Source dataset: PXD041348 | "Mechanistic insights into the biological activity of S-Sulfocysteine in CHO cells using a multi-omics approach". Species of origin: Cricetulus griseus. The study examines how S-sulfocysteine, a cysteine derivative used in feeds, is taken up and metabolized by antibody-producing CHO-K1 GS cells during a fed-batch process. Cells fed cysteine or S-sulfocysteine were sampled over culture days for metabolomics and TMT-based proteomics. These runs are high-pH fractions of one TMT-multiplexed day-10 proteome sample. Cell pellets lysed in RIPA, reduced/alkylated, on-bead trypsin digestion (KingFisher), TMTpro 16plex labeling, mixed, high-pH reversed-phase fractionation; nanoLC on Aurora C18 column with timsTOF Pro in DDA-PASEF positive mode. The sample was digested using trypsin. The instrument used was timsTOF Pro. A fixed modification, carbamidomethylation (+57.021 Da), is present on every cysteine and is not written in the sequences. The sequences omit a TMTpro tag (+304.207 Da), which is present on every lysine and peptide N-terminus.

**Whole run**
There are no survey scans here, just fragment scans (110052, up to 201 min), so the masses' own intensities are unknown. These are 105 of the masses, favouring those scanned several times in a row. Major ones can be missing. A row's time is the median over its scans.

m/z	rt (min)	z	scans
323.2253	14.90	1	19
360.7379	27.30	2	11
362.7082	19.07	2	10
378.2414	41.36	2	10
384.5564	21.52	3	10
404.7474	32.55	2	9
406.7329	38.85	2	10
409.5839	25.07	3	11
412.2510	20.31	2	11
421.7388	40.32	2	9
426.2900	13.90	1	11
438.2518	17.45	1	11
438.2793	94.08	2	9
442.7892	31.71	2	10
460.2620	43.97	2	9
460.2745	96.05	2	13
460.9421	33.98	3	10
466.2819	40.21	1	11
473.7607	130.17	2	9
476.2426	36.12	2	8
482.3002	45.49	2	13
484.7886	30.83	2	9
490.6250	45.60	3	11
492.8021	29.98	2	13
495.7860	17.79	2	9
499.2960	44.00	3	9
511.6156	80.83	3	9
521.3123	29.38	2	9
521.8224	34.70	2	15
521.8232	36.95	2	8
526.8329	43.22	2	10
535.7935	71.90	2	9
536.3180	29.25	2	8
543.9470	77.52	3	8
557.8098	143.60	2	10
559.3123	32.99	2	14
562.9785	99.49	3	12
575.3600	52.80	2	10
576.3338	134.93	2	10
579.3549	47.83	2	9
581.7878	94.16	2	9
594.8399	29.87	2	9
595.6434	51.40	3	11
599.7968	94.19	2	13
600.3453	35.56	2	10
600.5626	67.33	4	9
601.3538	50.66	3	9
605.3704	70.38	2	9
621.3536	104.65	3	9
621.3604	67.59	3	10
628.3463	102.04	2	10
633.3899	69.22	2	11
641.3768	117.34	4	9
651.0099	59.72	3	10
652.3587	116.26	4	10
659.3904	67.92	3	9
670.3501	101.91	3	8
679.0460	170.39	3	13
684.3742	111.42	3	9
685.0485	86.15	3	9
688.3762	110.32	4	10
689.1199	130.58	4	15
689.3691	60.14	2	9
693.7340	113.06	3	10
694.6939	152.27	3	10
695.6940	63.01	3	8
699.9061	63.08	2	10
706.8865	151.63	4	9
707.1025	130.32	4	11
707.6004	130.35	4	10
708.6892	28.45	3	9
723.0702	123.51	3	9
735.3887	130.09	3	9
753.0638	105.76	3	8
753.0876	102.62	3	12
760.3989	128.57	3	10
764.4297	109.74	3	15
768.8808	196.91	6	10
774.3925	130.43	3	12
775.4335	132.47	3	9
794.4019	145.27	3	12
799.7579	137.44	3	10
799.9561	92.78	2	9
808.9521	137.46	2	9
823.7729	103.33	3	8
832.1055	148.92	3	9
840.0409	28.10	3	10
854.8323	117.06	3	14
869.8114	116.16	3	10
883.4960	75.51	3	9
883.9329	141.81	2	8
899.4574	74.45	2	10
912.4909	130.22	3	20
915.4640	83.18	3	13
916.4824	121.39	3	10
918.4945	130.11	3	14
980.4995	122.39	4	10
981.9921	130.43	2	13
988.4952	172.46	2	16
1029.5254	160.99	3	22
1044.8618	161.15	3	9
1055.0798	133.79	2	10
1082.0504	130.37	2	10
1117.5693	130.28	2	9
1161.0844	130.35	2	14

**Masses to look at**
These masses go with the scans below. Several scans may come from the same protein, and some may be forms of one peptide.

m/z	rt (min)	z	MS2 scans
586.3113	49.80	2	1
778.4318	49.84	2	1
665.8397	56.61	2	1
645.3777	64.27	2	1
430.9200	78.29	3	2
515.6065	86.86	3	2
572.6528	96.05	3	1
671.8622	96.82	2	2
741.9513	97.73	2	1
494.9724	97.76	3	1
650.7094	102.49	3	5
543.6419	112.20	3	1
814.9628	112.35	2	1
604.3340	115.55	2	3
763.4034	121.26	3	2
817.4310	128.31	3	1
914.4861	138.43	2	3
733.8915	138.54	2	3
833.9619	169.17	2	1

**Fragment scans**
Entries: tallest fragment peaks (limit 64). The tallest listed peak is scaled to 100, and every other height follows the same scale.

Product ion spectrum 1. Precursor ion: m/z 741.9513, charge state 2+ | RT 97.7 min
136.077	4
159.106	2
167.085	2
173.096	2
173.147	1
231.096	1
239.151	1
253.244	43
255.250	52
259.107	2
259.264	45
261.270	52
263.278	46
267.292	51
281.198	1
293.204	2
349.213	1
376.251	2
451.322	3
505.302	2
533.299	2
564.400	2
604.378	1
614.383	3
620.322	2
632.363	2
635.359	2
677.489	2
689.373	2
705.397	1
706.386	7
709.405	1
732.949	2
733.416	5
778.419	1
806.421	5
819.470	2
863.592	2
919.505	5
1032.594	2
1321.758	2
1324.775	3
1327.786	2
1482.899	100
Annotated peaks: [(451.322, "y1"), (564.400, "y2"), (677.489, "y3"), (863.592, "y5"), (376.251, "b1"), (505.302, "b2"), (620.322, "b3"), (806.421, "b5"), (919.505, "b6"), (1032.594, "b7"), (732.949, "parent-H2O^2"), (1482.899, "parent")]
Rank 1: AEDSVLLK (prob. 90%)

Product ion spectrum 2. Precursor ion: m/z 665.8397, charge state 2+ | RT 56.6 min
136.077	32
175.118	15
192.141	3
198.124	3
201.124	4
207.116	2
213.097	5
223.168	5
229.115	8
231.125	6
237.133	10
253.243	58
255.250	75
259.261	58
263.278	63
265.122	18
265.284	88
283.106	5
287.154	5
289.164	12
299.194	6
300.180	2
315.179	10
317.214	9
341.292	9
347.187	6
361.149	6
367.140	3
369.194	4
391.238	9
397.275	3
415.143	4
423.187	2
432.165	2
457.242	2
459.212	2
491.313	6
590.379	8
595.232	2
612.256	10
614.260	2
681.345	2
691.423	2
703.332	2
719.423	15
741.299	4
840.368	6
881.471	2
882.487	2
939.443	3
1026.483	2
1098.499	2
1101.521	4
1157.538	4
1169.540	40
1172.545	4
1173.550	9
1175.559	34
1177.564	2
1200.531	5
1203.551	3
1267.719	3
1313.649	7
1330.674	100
Annotated peaks: [(175.118, "y1"), (289.164, "y2"), (612.256, "y4"), (741.299, "y5"), (840.368, "y6"), (939.443, "y7"), (491.313, "b2"), (590.379, "b3"), (719.423, "b4"), (882.487, "b5"), (432.165, "y3-NH3"), (595.232, "y4-NH3"), (1330.674, "parent"), (136.077, "immonium Y")]
Rank 1: SVVEYCNR (prob. 90%)

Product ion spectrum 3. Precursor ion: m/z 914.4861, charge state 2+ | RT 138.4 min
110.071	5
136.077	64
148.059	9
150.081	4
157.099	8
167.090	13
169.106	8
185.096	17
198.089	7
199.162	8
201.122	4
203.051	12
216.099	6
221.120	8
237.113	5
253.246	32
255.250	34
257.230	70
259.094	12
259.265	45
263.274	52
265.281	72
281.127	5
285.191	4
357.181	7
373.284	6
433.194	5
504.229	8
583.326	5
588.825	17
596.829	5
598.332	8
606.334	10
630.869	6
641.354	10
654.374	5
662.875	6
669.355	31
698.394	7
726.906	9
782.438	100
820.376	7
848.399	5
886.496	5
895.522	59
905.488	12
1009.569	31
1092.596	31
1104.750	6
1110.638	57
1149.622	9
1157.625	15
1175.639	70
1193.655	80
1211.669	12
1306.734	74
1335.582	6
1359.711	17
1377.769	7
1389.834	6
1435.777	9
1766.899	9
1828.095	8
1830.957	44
Annotated peaks: [(148.059, "y1"), (433.194, "y4"), (504.229, "y5"), (669.355, "b3"), (782.438, "b4"), (895.522, "b5"), (1009.569, "b6"), (1211.669, "b8"), (259.094, "y2-H2O"), (1092.596, "b7-H2O"), (1193.655, "b8-H2O"), (1306.734, "b9-H2O"), (1377.769, "b10-H2O"), (1435.777, "b11-NH3"), (641.354, "a3"), (905.488, "parent-H2O^2"), (157.099, "internal GV"), (198.089, "internal NT-H2O"), (216.099, "internal NT"), (136.077, "immonium Y")]
Rank 1: SNYLLNTTIAGVEE (prob. 99%)

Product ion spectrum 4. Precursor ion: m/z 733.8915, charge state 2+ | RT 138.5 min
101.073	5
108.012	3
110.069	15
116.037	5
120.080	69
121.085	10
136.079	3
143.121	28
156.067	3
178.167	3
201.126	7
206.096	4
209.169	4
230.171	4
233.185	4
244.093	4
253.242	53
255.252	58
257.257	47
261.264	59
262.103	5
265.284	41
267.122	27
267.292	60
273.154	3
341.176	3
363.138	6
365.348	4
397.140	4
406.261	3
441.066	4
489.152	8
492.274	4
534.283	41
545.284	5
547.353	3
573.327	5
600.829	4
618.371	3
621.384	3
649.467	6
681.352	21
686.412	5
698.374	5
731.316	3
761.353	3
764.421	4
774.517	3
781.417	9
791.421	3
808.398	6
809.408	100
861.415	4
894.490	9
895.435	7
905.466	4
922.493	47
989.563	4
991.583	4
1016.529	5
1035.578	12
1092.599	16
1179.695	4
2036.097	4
Annotated peaks: [(262.103, "y2"), (534.283, "b2"), (681.352, "b3"), (809.408, "b4"), (922.493, "b5"), (1035.578, "b6"), (1092.599, "b7"), (244.093, "y2-H2O"), (905.466, "b5-NH3"), (781.417, "a4"), (120.080, "immonium F"), (121.085, "immonium F 13C")]
Rank 1: NDFQLIGIQD (prob. 99%)

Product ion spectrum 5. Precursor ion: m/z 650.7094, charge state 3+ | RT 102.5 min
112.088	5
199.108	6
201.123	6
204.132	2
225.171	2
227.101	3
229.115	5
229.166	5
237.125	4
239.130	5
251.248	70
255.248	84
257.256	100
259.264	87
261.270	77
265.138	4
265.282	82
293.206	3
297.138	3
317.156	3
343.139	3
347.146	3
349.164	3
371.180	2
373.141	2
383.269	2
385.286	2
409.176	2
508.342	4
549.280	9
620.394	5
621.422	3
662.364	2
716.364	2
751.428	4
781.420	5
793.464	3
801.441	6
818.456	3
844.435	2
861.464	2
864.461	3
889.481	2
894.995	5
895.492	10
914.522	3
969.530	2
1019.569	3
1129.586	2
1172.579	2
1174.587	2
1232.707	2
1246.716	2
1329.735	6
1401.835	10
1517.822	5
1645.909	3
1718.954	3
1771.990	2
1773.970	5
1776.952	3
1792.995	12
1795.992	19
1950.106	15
Annotated peaks: [(508.342, "y2"), (621.422, "y3"), (793.464, "y5"), (1019.569, "y7"), (1401.835, "y10"), (549.280, "b2"), (662.364, "b3"), (818.456, "b4"), (801.441, "b4-NH3"), (914.522, "b5-NH3"), (1950.106, "parent")]
Rank 1: EDLRLPEGDLGK (prob. 90%)

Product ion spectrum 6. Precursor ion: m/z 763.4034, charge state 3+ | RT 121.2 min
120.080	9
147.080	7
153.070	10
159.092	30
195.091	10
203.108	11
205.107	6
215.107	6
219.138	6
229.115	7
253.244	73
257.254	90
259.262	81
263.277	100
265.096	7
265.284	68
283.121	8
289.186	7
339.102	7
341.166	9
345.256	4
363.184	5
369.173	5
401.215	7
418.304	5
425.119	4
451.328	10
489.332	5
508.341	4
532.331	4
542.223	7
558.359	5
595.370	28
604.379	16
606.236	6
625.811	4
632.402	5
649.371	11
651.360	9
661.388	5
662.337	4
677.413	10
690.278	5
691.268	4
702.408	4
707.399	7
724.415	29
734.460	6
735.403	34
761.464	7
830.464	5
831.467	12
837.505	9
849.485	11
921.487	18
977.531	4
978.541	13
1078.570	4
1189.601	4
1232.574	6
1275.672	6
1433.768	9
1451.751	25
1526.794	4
Annotated peaks: [(451.328, "y1"), (508.341, "y2"), (595.370, "y3"), (724.415, "y4"), (837.505, "y5"), (418.304, "b1"), (489.332, "b2"), (649.371, "b3"), (849.485, "b5"), (978.541, "b6"), (289.186, "y3-H2O^2"), (707.399, "y4-NH3"), (831.467, "b5-H2O")]
Rank 1: LACLSEETNEIESGK (prob. 99%)

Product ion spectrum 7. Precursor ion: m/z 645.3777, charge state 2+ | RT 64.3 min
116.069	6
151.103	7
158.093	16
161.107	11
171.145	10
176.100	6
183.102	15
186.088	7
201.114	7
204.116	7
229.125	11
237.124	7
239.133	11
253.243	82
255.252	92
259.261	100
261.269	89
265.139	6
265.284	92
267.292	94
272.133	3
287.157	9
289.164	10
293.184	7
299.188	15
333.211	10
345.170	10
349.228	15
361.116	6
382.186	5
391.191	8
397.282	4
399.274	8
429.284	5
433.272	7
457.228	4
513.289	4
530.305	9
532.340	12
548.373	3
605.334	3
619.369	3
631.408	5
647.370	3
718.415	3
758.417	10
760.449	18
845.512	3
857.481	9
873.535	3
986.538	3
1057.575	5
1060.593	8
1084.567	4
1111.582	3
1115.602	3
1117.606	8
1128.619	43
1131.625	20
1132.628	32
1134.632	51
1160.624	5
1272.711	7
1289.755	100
Annotated peaks: [(289.164, "y2"), (530.305, "y4"), (758.417, "y6"), (857.481, "y7"), (433.272, "b1"), (532.340, "b2"), (631.408, "b3"), (760.449, "b4"), (873.535, "b5"), (158.093, "y1-NH3"), (272.133, "y2-NH3"), (1289.755, "parent")]
Rank 1: QVVELQNR (prob. 90%)

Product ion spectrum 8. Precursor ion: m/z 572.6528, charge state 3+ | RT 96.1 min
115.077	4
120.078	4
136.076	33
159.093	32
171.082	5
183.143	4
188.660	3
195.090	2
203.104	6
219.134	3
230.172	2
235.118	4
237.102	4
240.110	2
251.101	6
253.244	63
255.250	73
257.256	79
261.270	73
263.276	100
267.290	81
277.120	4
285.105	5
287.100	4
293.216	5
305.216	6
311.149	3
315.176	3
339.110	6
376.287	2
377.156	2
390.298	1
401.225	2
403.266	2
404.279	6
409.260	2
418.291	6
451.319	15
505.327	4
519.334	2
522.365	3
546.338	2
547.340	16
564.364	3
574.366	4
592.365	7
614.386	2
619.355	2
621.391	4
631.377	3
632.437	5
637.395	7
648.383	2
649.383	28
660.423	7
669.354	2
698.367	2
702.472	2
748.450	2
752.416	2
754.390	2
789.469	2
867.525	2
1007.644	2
Annotated peaks: [(451.319, "y1"), (637.395, "y2"), (752.416, "y3"), (404.279, "b1"), (505.327, "b2"), (592.365, "b3"), (649.383, "b4"), (748.450, "b5"), (631.377, "b4-H2O"), (376.287, "a1"), (564.364, "a3"), (159.093, "immonium W")]
Rank 1: VTSGVSEDWK (prob. 90%)

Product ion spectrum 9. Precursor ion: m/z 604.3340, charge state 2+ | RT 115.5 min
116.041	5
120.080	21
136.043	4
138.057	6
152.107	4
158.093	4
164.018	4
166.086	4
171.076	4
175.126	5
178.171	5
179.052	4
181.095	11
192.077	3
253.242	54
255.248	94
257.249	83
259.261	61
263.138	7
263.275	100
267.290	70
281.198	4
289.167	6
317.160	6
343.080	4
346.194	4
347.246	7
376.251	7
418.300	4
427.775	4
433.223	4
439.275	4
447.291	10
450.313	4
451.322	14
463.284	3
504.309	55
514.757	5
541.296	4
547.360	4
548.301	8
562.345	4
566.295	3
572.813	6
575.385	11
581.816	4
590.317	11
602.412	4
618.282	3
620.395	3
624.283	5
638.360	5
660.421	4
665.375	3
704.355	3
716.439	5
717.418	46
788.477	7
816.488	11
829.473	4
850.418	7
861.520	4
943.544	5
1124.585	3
Annotated peaks: [(166.086, "y1"), (263.138, "y2"), (704.355, "y6"), (376.251, "b1"), (447.291, "b2"), (504.309, "b3"), (717.418, "b5"), (816.488, "b6"), (120.080, "immonium F")]
Rank 1: AAGVNVEPF (prob. 99%)

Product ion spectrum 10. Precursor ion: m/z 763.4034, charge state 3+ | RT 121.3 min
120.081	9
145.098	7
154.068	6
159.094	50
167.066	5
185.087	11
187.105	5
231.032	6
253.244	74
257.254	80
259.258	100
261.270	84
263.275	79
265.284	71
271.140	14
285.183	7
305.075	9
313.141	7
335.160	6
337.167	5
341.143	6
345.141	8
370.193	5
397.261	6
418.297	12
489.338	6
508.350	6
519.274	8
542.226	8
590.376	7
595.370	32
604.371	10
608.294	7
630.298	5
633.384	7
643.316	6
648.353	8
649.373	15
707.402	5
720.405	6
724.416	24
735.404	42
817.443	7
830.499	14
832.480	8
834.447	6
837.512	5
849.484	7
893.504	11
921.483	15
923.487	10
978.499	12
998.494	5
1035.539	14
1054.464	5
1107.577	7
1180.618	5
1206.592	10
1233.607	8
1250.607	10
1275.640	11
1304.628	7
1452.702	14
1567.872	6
Same precursor as scan 6 and at about the same time. The peaks in common include scan 6's b1, b2, b3, b5, y2, y3, y4 and y5.
Annotated peaks: [(508.350, "y2"), (595.370, "y3"), (724.416, "y4"), (837.512, "y5"), (418.297, "b1"), (489.338, "b2"), (649.373, "b3"), (849.484, "b5"), (1107.577, "b7"), (707.402, "y4-NH3"), (1304.628, "b9-H2O")]
Rank 1: LACLSEETNEIESGK (prob. 90%)

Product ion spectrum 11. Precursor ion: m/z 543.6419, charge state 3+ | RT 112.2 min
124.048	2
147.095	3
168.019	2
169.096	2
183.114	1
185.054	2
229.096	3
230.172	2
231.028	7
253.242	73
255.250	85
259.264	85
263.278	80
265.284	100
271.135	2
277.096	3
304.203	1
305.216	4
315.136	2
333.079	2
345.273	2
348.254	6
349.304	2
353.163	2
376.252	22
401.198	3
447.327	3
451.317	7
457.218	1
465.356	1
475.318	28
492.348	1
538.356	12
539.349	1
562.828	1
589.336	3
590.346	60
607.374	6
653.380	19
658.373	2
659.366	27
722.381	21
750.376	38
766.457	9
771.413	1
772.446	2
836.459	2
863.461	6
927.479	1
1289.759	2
Annotated peaks: [(451.317, "y1"), (538.356, "y2"), (653.380, "y3"), (766.457, "y4"), (376.252, "b1"), (475.318, "b2"), (590.346, "b3"), (750.376, "b4"), (863.461, "b5"), (348.254, "a1"), (447.327, "a2"), (722.381, "a4"), (305.216, "whole tag")]
Rank 1: AVDCLLDSK (prob. 99%)

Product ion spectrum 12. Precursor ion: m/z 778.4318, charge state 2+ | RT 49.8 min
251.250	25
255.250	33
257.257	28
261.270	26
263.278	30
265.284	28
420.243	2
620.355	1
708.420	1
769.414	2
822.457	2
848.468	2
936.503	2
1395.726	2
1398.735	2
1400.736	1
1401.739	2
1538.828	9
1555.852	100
Annotated peaks: [(708.420, "y3"), (822.457, "y4"), (936.503, "y5"), (420.243, "b1"), (620.355, "b3"), (769.414, "parent-H2O^2"), (1555.852, "parent")]
Rank 1: DVTNNQEK (prob. 90%)

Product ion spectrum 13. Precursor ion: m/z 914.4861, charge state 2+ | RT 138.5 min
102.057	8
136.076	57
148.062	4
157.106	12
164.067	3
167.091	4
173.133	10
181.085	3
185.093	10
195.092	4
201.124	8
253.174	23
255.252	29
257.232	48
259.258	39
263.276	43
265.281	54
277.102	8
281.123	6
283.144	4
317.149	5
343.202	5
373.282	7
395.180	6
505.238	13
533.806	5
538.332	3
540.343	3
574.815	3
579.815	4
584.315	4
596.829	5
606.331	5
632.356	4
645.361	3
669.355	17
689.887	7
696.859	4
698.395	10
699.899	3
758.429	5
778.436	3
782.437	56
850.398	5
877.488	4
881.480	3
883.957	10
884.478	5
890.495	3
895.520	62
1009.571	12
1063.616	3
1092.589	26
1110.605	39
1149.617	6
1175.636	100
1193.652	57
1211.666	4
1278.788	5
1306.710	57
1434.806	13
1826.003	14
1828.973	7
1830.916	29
Same precursor as scan 3 and at about the same time. Shared peaks include scan 3's b3, b4, b5, b6, b8 and y1.
Annotated peaks: [(148.062, "y1"), (277.102, "y2"), (669.355, "b3"), (782.437, "b4"), (895.520, "b5"), (1009.571, "b6"), (1110.605, "b7"), (1211.666, "b8"), (1092.589, "b7-H2O"), (1193.652, "b8-H2O"), (1306.710, "b9-H2O"), (1434.806, "b11-H2O"), (317.149, "internal NTT"), (136.076, "immonium Y")]
Rank 1: SNYLLNTTIAGVEE (prob. 99%)

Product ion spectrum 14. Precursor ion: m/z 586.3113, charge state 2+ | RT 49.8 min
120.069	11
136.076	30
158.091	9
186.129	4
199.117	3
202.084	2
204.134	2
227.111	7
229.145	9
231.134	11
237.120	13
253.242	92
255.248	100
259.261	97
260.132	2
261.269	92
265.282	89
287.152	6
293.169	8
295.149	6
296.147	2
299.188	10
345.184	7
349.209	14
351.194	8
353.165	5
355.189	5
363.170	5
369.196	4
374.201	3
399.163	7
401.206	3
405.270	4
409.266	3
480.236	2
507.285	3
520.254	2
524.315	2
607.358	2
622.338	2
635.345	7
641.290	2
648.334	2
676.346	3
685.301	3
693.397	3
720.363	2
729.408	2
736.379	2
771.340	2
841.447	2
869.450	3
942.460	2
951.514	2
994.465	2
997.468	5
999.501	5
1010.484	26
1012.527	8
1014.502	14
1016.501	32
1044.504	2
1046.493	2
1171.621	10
Annotated peaks: [(736.379, "y6"), (507.285, "b2"), (635.345, "b3"), (869.450, "b5"), (158.091, "y1-NH3"), (520.254, "y4-NH3"), (607.358, "a3"), (1171.621, "parent"), (136.076, "immonium Y")]
Rank 1: MAQYAQR (prob. 90%)

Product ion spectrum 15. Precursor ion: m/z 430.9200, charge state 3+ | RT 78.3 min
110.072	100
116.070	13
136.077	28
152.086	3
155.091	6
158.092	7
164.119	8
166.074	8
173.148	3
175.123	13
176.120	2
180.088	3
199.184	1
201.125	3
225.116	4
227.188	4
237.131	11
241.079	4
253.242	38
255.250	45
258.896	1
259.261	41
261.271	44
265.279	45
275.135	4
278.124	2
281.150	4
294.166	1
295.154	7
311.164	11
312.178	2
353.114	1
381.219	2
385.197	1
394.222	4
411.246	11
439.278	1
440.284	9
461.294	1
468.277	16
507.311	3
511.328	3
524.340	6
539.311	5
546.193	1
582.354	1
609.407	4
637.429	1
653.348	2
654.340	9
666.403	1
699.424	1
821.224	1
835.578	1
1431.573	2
Annotated peaks: [(312.178, "y2"), (411.246, "y3"), (468.277, "b1"), (539.311, "b2"), (654.340, "b3"), (158.092, "y1-NH3"), (294.166, "y2-H2O"), (295.154, "y2-NH3"), (394.222, "y3-NH3"), (440.284, "a1"), (110.072, "immonium H"), (136.077, "immonium Y")]
Rank 1: YADIIVHR (prob. 99%)

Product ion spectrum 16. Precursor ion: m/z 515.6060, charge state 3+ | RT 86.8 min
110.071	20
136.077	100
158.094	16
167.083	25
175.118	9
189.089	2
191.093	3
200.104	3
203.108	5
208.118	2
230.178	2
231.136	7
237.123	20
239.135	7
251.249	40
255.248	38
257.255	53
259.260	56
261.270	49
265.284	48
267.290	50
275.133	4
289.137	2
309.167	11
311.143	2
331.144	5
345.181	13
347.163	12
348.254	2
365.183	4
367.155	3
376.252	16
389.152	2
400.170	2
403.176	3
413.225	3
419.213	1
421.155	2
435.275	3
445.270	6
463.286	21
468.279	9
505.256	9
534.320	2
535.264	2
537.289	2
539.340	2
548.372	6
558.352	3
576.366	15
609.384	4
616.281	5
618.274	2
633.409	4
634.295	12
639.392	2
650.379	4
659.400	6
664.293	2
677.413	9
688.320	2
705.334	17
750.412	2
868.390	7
Annotated peaks: [(175.118, "y1"), (505.256, "y4"), (634.295, "y5"), (705.334, "y6"), (868.390, "y7"), (376.252, "b1"), (463.286, "b2"), (576.366, "b3"), (677.413, "b4"), (158.094, "y1-NH3"), (289.137, "y2-NH3"), (616.281, "y5-H2O"), (445.270, "b2-H2O"), (558.352, "b3-H2O"), (659.400, "b4-H2O"), (348.254, "a1"), (548.372, "a3"), (331.144, "internal AQM"), (136.077, "immonium Y")]
Rank 1: ASLTYAEAQMR (prob. 99%)

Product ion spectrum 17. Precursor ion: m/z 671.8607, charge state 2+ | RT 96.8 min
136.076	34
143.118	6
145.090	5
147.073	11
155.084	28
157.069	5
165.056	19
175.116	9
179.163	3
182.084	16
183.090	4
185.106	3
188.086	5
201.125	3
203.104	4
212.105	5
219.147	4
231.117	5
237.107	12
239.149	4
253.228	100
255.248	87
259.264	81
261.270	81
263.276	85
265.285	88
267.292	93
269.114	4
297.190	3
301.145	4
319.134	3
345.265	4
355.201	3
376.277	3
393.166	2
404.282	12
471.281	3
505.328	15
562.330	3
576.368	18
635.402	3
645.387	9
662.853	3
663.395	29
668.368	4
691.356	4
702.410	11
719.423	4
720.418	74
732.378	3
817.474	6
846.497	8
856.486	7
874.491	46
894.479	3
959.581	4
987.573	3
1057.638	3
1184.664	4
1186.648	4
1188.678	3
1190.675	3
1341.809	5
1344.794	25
Annotated peaks: -
Rank 1: unassigned

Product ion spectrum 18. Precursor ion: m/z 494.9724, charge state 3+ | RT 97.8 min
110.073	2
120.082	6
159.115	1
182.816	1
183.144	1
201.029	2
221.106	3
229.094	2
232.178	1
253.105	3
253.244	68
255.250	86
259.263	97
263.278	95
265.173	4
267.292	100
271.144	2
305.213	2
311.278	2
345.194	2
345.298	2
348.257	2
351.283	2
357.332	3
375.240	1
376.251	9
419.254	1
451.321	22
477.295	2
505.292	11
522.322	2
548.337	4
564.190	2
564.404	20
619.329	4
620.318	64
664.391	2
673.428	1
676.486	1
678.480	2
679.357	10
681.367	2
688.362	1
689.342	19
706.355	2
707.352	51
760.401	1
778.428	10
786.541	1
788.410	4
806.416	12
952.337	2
Same neutral mass as scan 1, at another charge and at about the same time. Recurring here: that scan's b1, b2, b3, b5, y1 and y2.
Annotated peaks: [(451.321, "y1"), (564.404, "y2"), (376.251, "b1"), (505.292, "b2"), (620.318, "b3"), (707.352, "b4"), (806.416, "b5"), (689.342, "b4-H2O"), (788.410, "b5-H2O"), (348.257, "a1"), (477.295, "a2"), (679.357, "a4"), (778.428, "a5"), (305.213, "whole tag")]
Rank 1: AEDSVLLK (prob. 99%)

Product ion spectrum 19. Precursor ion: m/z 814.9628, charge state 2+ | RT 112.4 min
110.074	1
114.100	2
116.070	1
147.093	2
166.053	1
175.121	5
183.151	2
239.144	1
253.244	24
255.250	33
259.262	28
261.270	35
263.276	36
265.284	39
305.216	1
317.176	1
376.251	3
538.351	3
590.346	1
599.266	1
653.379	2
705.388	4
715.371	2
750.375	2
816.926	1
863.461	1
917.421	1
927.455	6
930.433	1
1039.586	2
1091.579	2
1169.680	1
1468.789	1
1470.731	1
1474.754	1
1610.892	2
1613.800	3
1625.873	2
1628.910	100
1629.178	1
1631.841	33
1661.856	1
The same neutral mass as scan 11, at another charge and at about the same time. Shared peaks include scan 11's b1, b3, b4, b5, y2 and y3.
Annotated peaks: [(538.351, "y2"), (653.379, "y3"), (1039.586, "y6"), (376.251, "b1"), (590.346, "b3"), (750.375, "b4"), (863.461, "b5"), (1091.579, "b7"), (1628.910, "parent"), (305.216, "whole tag")]
Rank 1: AVDCLLDSK (prob. 90%)

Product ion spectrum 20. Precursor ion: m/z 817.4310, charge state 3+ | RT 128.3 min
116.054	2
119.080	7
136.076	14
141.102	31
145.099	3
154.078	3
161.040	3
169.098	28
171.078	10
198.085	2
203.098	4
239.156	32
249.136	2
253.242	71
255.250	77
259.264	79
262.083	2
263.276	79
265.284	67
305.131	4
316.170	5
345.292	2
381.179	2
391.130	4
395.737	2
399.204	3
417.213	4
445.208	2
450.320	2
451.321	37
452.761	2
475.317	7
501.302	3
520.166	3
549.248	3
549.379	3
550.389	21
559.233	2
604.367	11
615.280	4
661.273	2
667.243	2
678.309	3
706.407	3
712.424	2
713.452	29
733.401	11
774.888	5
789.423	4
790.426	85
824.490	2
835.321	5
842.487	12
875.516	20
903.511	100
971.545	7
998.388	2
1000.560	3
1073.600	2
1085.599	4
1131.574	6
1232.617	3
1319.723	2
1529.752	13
Annotated peaks: [(451.321, "y1"), (550.389, "y2"), (713.452, "y3"), (842.487, "y4"), (971.545, "y5"), (1131.574, "y6"), (1232.617, "y7"), (475.317, "b2"), (604.367, "b3"), (733.401, "b4"), (790.426, "b5"), (903.511, "b6"), (1000.560, "b7"), (1319.723, "b10"), (824.490, "y4-H2O"), (1529.752, "y10-H2O"), (875.516, "a6"), (391.130, "internal TCE"), (417.213, "internal PAFT"), (136.076, "immonium Y")]
Rank 1: AVEEGIPAFTCEEYVK (prob. 99%)

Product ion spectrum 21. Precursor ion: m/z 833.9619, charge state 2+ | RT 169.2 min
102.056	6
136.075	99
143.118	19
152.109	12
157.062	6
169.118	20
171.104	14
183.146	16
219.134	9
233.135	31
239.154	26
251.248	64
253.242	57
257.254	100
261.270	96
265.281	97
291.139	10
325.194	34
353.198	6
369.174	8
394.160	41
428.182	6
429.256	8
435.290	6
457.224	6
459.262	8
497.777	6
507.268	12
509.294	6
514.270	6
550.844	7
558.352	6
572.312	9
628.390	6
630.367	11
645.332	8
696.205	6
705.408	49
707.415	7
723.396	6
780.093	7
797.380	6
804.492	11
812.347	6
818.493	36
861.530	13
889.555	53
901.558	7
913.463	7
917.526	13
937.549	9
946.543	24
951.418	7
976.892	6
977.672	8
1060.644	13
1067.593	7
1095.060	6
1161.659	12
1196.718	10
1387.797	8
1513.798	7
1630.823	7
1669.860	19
Annotated peaks: [(394.160, "y3"), (705.408, "b4"), (818.493, "b5"), (946.543, "b7"), (558.352, "b3-H2O"), (102.056, "immonium E"), (136.075, "immonium Y")]
Rank 1: ALSEIAGLTLPYD (prob. 30%) / something unlisted (prob. 70%)

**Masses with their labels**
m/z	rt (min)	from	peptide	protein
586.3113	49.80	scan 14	MAQYAQR	Exosome complex exonuclease RRP44 (A0A8C2MWB4)
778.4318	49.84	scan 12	DVTNNQEK	Exosome complex exonuclease RRP44 (A0A8C2MWB4)
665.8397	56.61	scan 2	SVVEYCNR	Sec62
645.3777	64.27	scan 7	QVVELQNR	Protein Hook homolog 3 (A0A8C2LUY1)
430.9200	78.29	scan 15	YADIIVHR	Exosome complex exonuclease RRP44 (A0A8C2MWB4)
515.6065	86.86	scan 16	ASLTYAEAQMR	Exosome complex exonuclease RRP44 (A0A8C2MWB4)
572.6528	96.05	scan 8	VTSGVSEDWK	Ndufs1
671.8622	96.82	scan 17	unknown	-
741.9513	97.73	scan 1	AEDSVLLK	Protein Hook homolog 3 (A0A8C2LUY1)
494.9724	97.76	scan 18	AEDSVLLK	Protein Hook homolog 3 (A0A8C2LUY1)
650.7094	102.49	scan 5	EDLRLPEGDLGK	Eif5a
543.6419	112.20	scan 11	AVDCLLDSK	Sec62
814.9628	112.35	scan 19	AVDCLLDSK	Sec62
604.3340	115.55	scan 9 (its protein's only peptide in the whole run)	AAGVNVEPF	Large ribosomal subunit protein P1 (A0A9J7K0I6) (rests on one peptide)
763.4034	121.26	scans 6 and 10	LACLSEETNEIESGK	Exosome complex exonuclease RRP44 (A0A8C2MWB4)
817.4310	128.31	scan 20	AVEEGIPAFTCEEYVK	Exosome complex exonuclease RRP44 (A0A8C2MWB4)
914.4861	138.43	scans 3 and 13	SNYLLNTTIAGVEE	Ndufs1
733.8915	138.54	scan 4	NDFQLIGIQD	Eif5a
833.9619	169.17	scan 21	ALSEIAGLTLPYD (only a guess)	Ndufs1, if the peptide is right

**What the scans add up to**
- Scans 1, 7 and 18: 2 peptides of Protein Hook homolog 3 (A0A8C2LUY1). These scans cover residues 374-381 and 538-545 of its 740 residues.
- Scans 2, 11 and 19: 2 peptides of Translocation protein SEC62 (Sec62, A0A9J7J727). These scans cover residues 52-60 and 77-84 of its 426 residues.
- Scans 3, 8 and 13: 2 peptides of NADH-ubiquinone oxidoreductase 75 kDa subunit, mitochondrial (Ndufs1, G3HDL7). These scans cover residues 383-396 and 502-511 of its 727 residues. Scan 21 may belong here too.
- Scans 4 and 5: 2 peptides of Eukaryotic translation initiation factor 5A (Eif5a, A0A8C2MWQ9). These scans cover residues 87-96 and 110-121 of its 154 residues.
- Scans 6, 10, 12, 14, 15, 16 and 20: 6 peptides of Exosome complex exonuclease RRP44 (A0A8C2MWB4). These scans cover residues 111-118, 184-199, 211-225, 586-596, 782-789 and 823-829 of its 958 residues.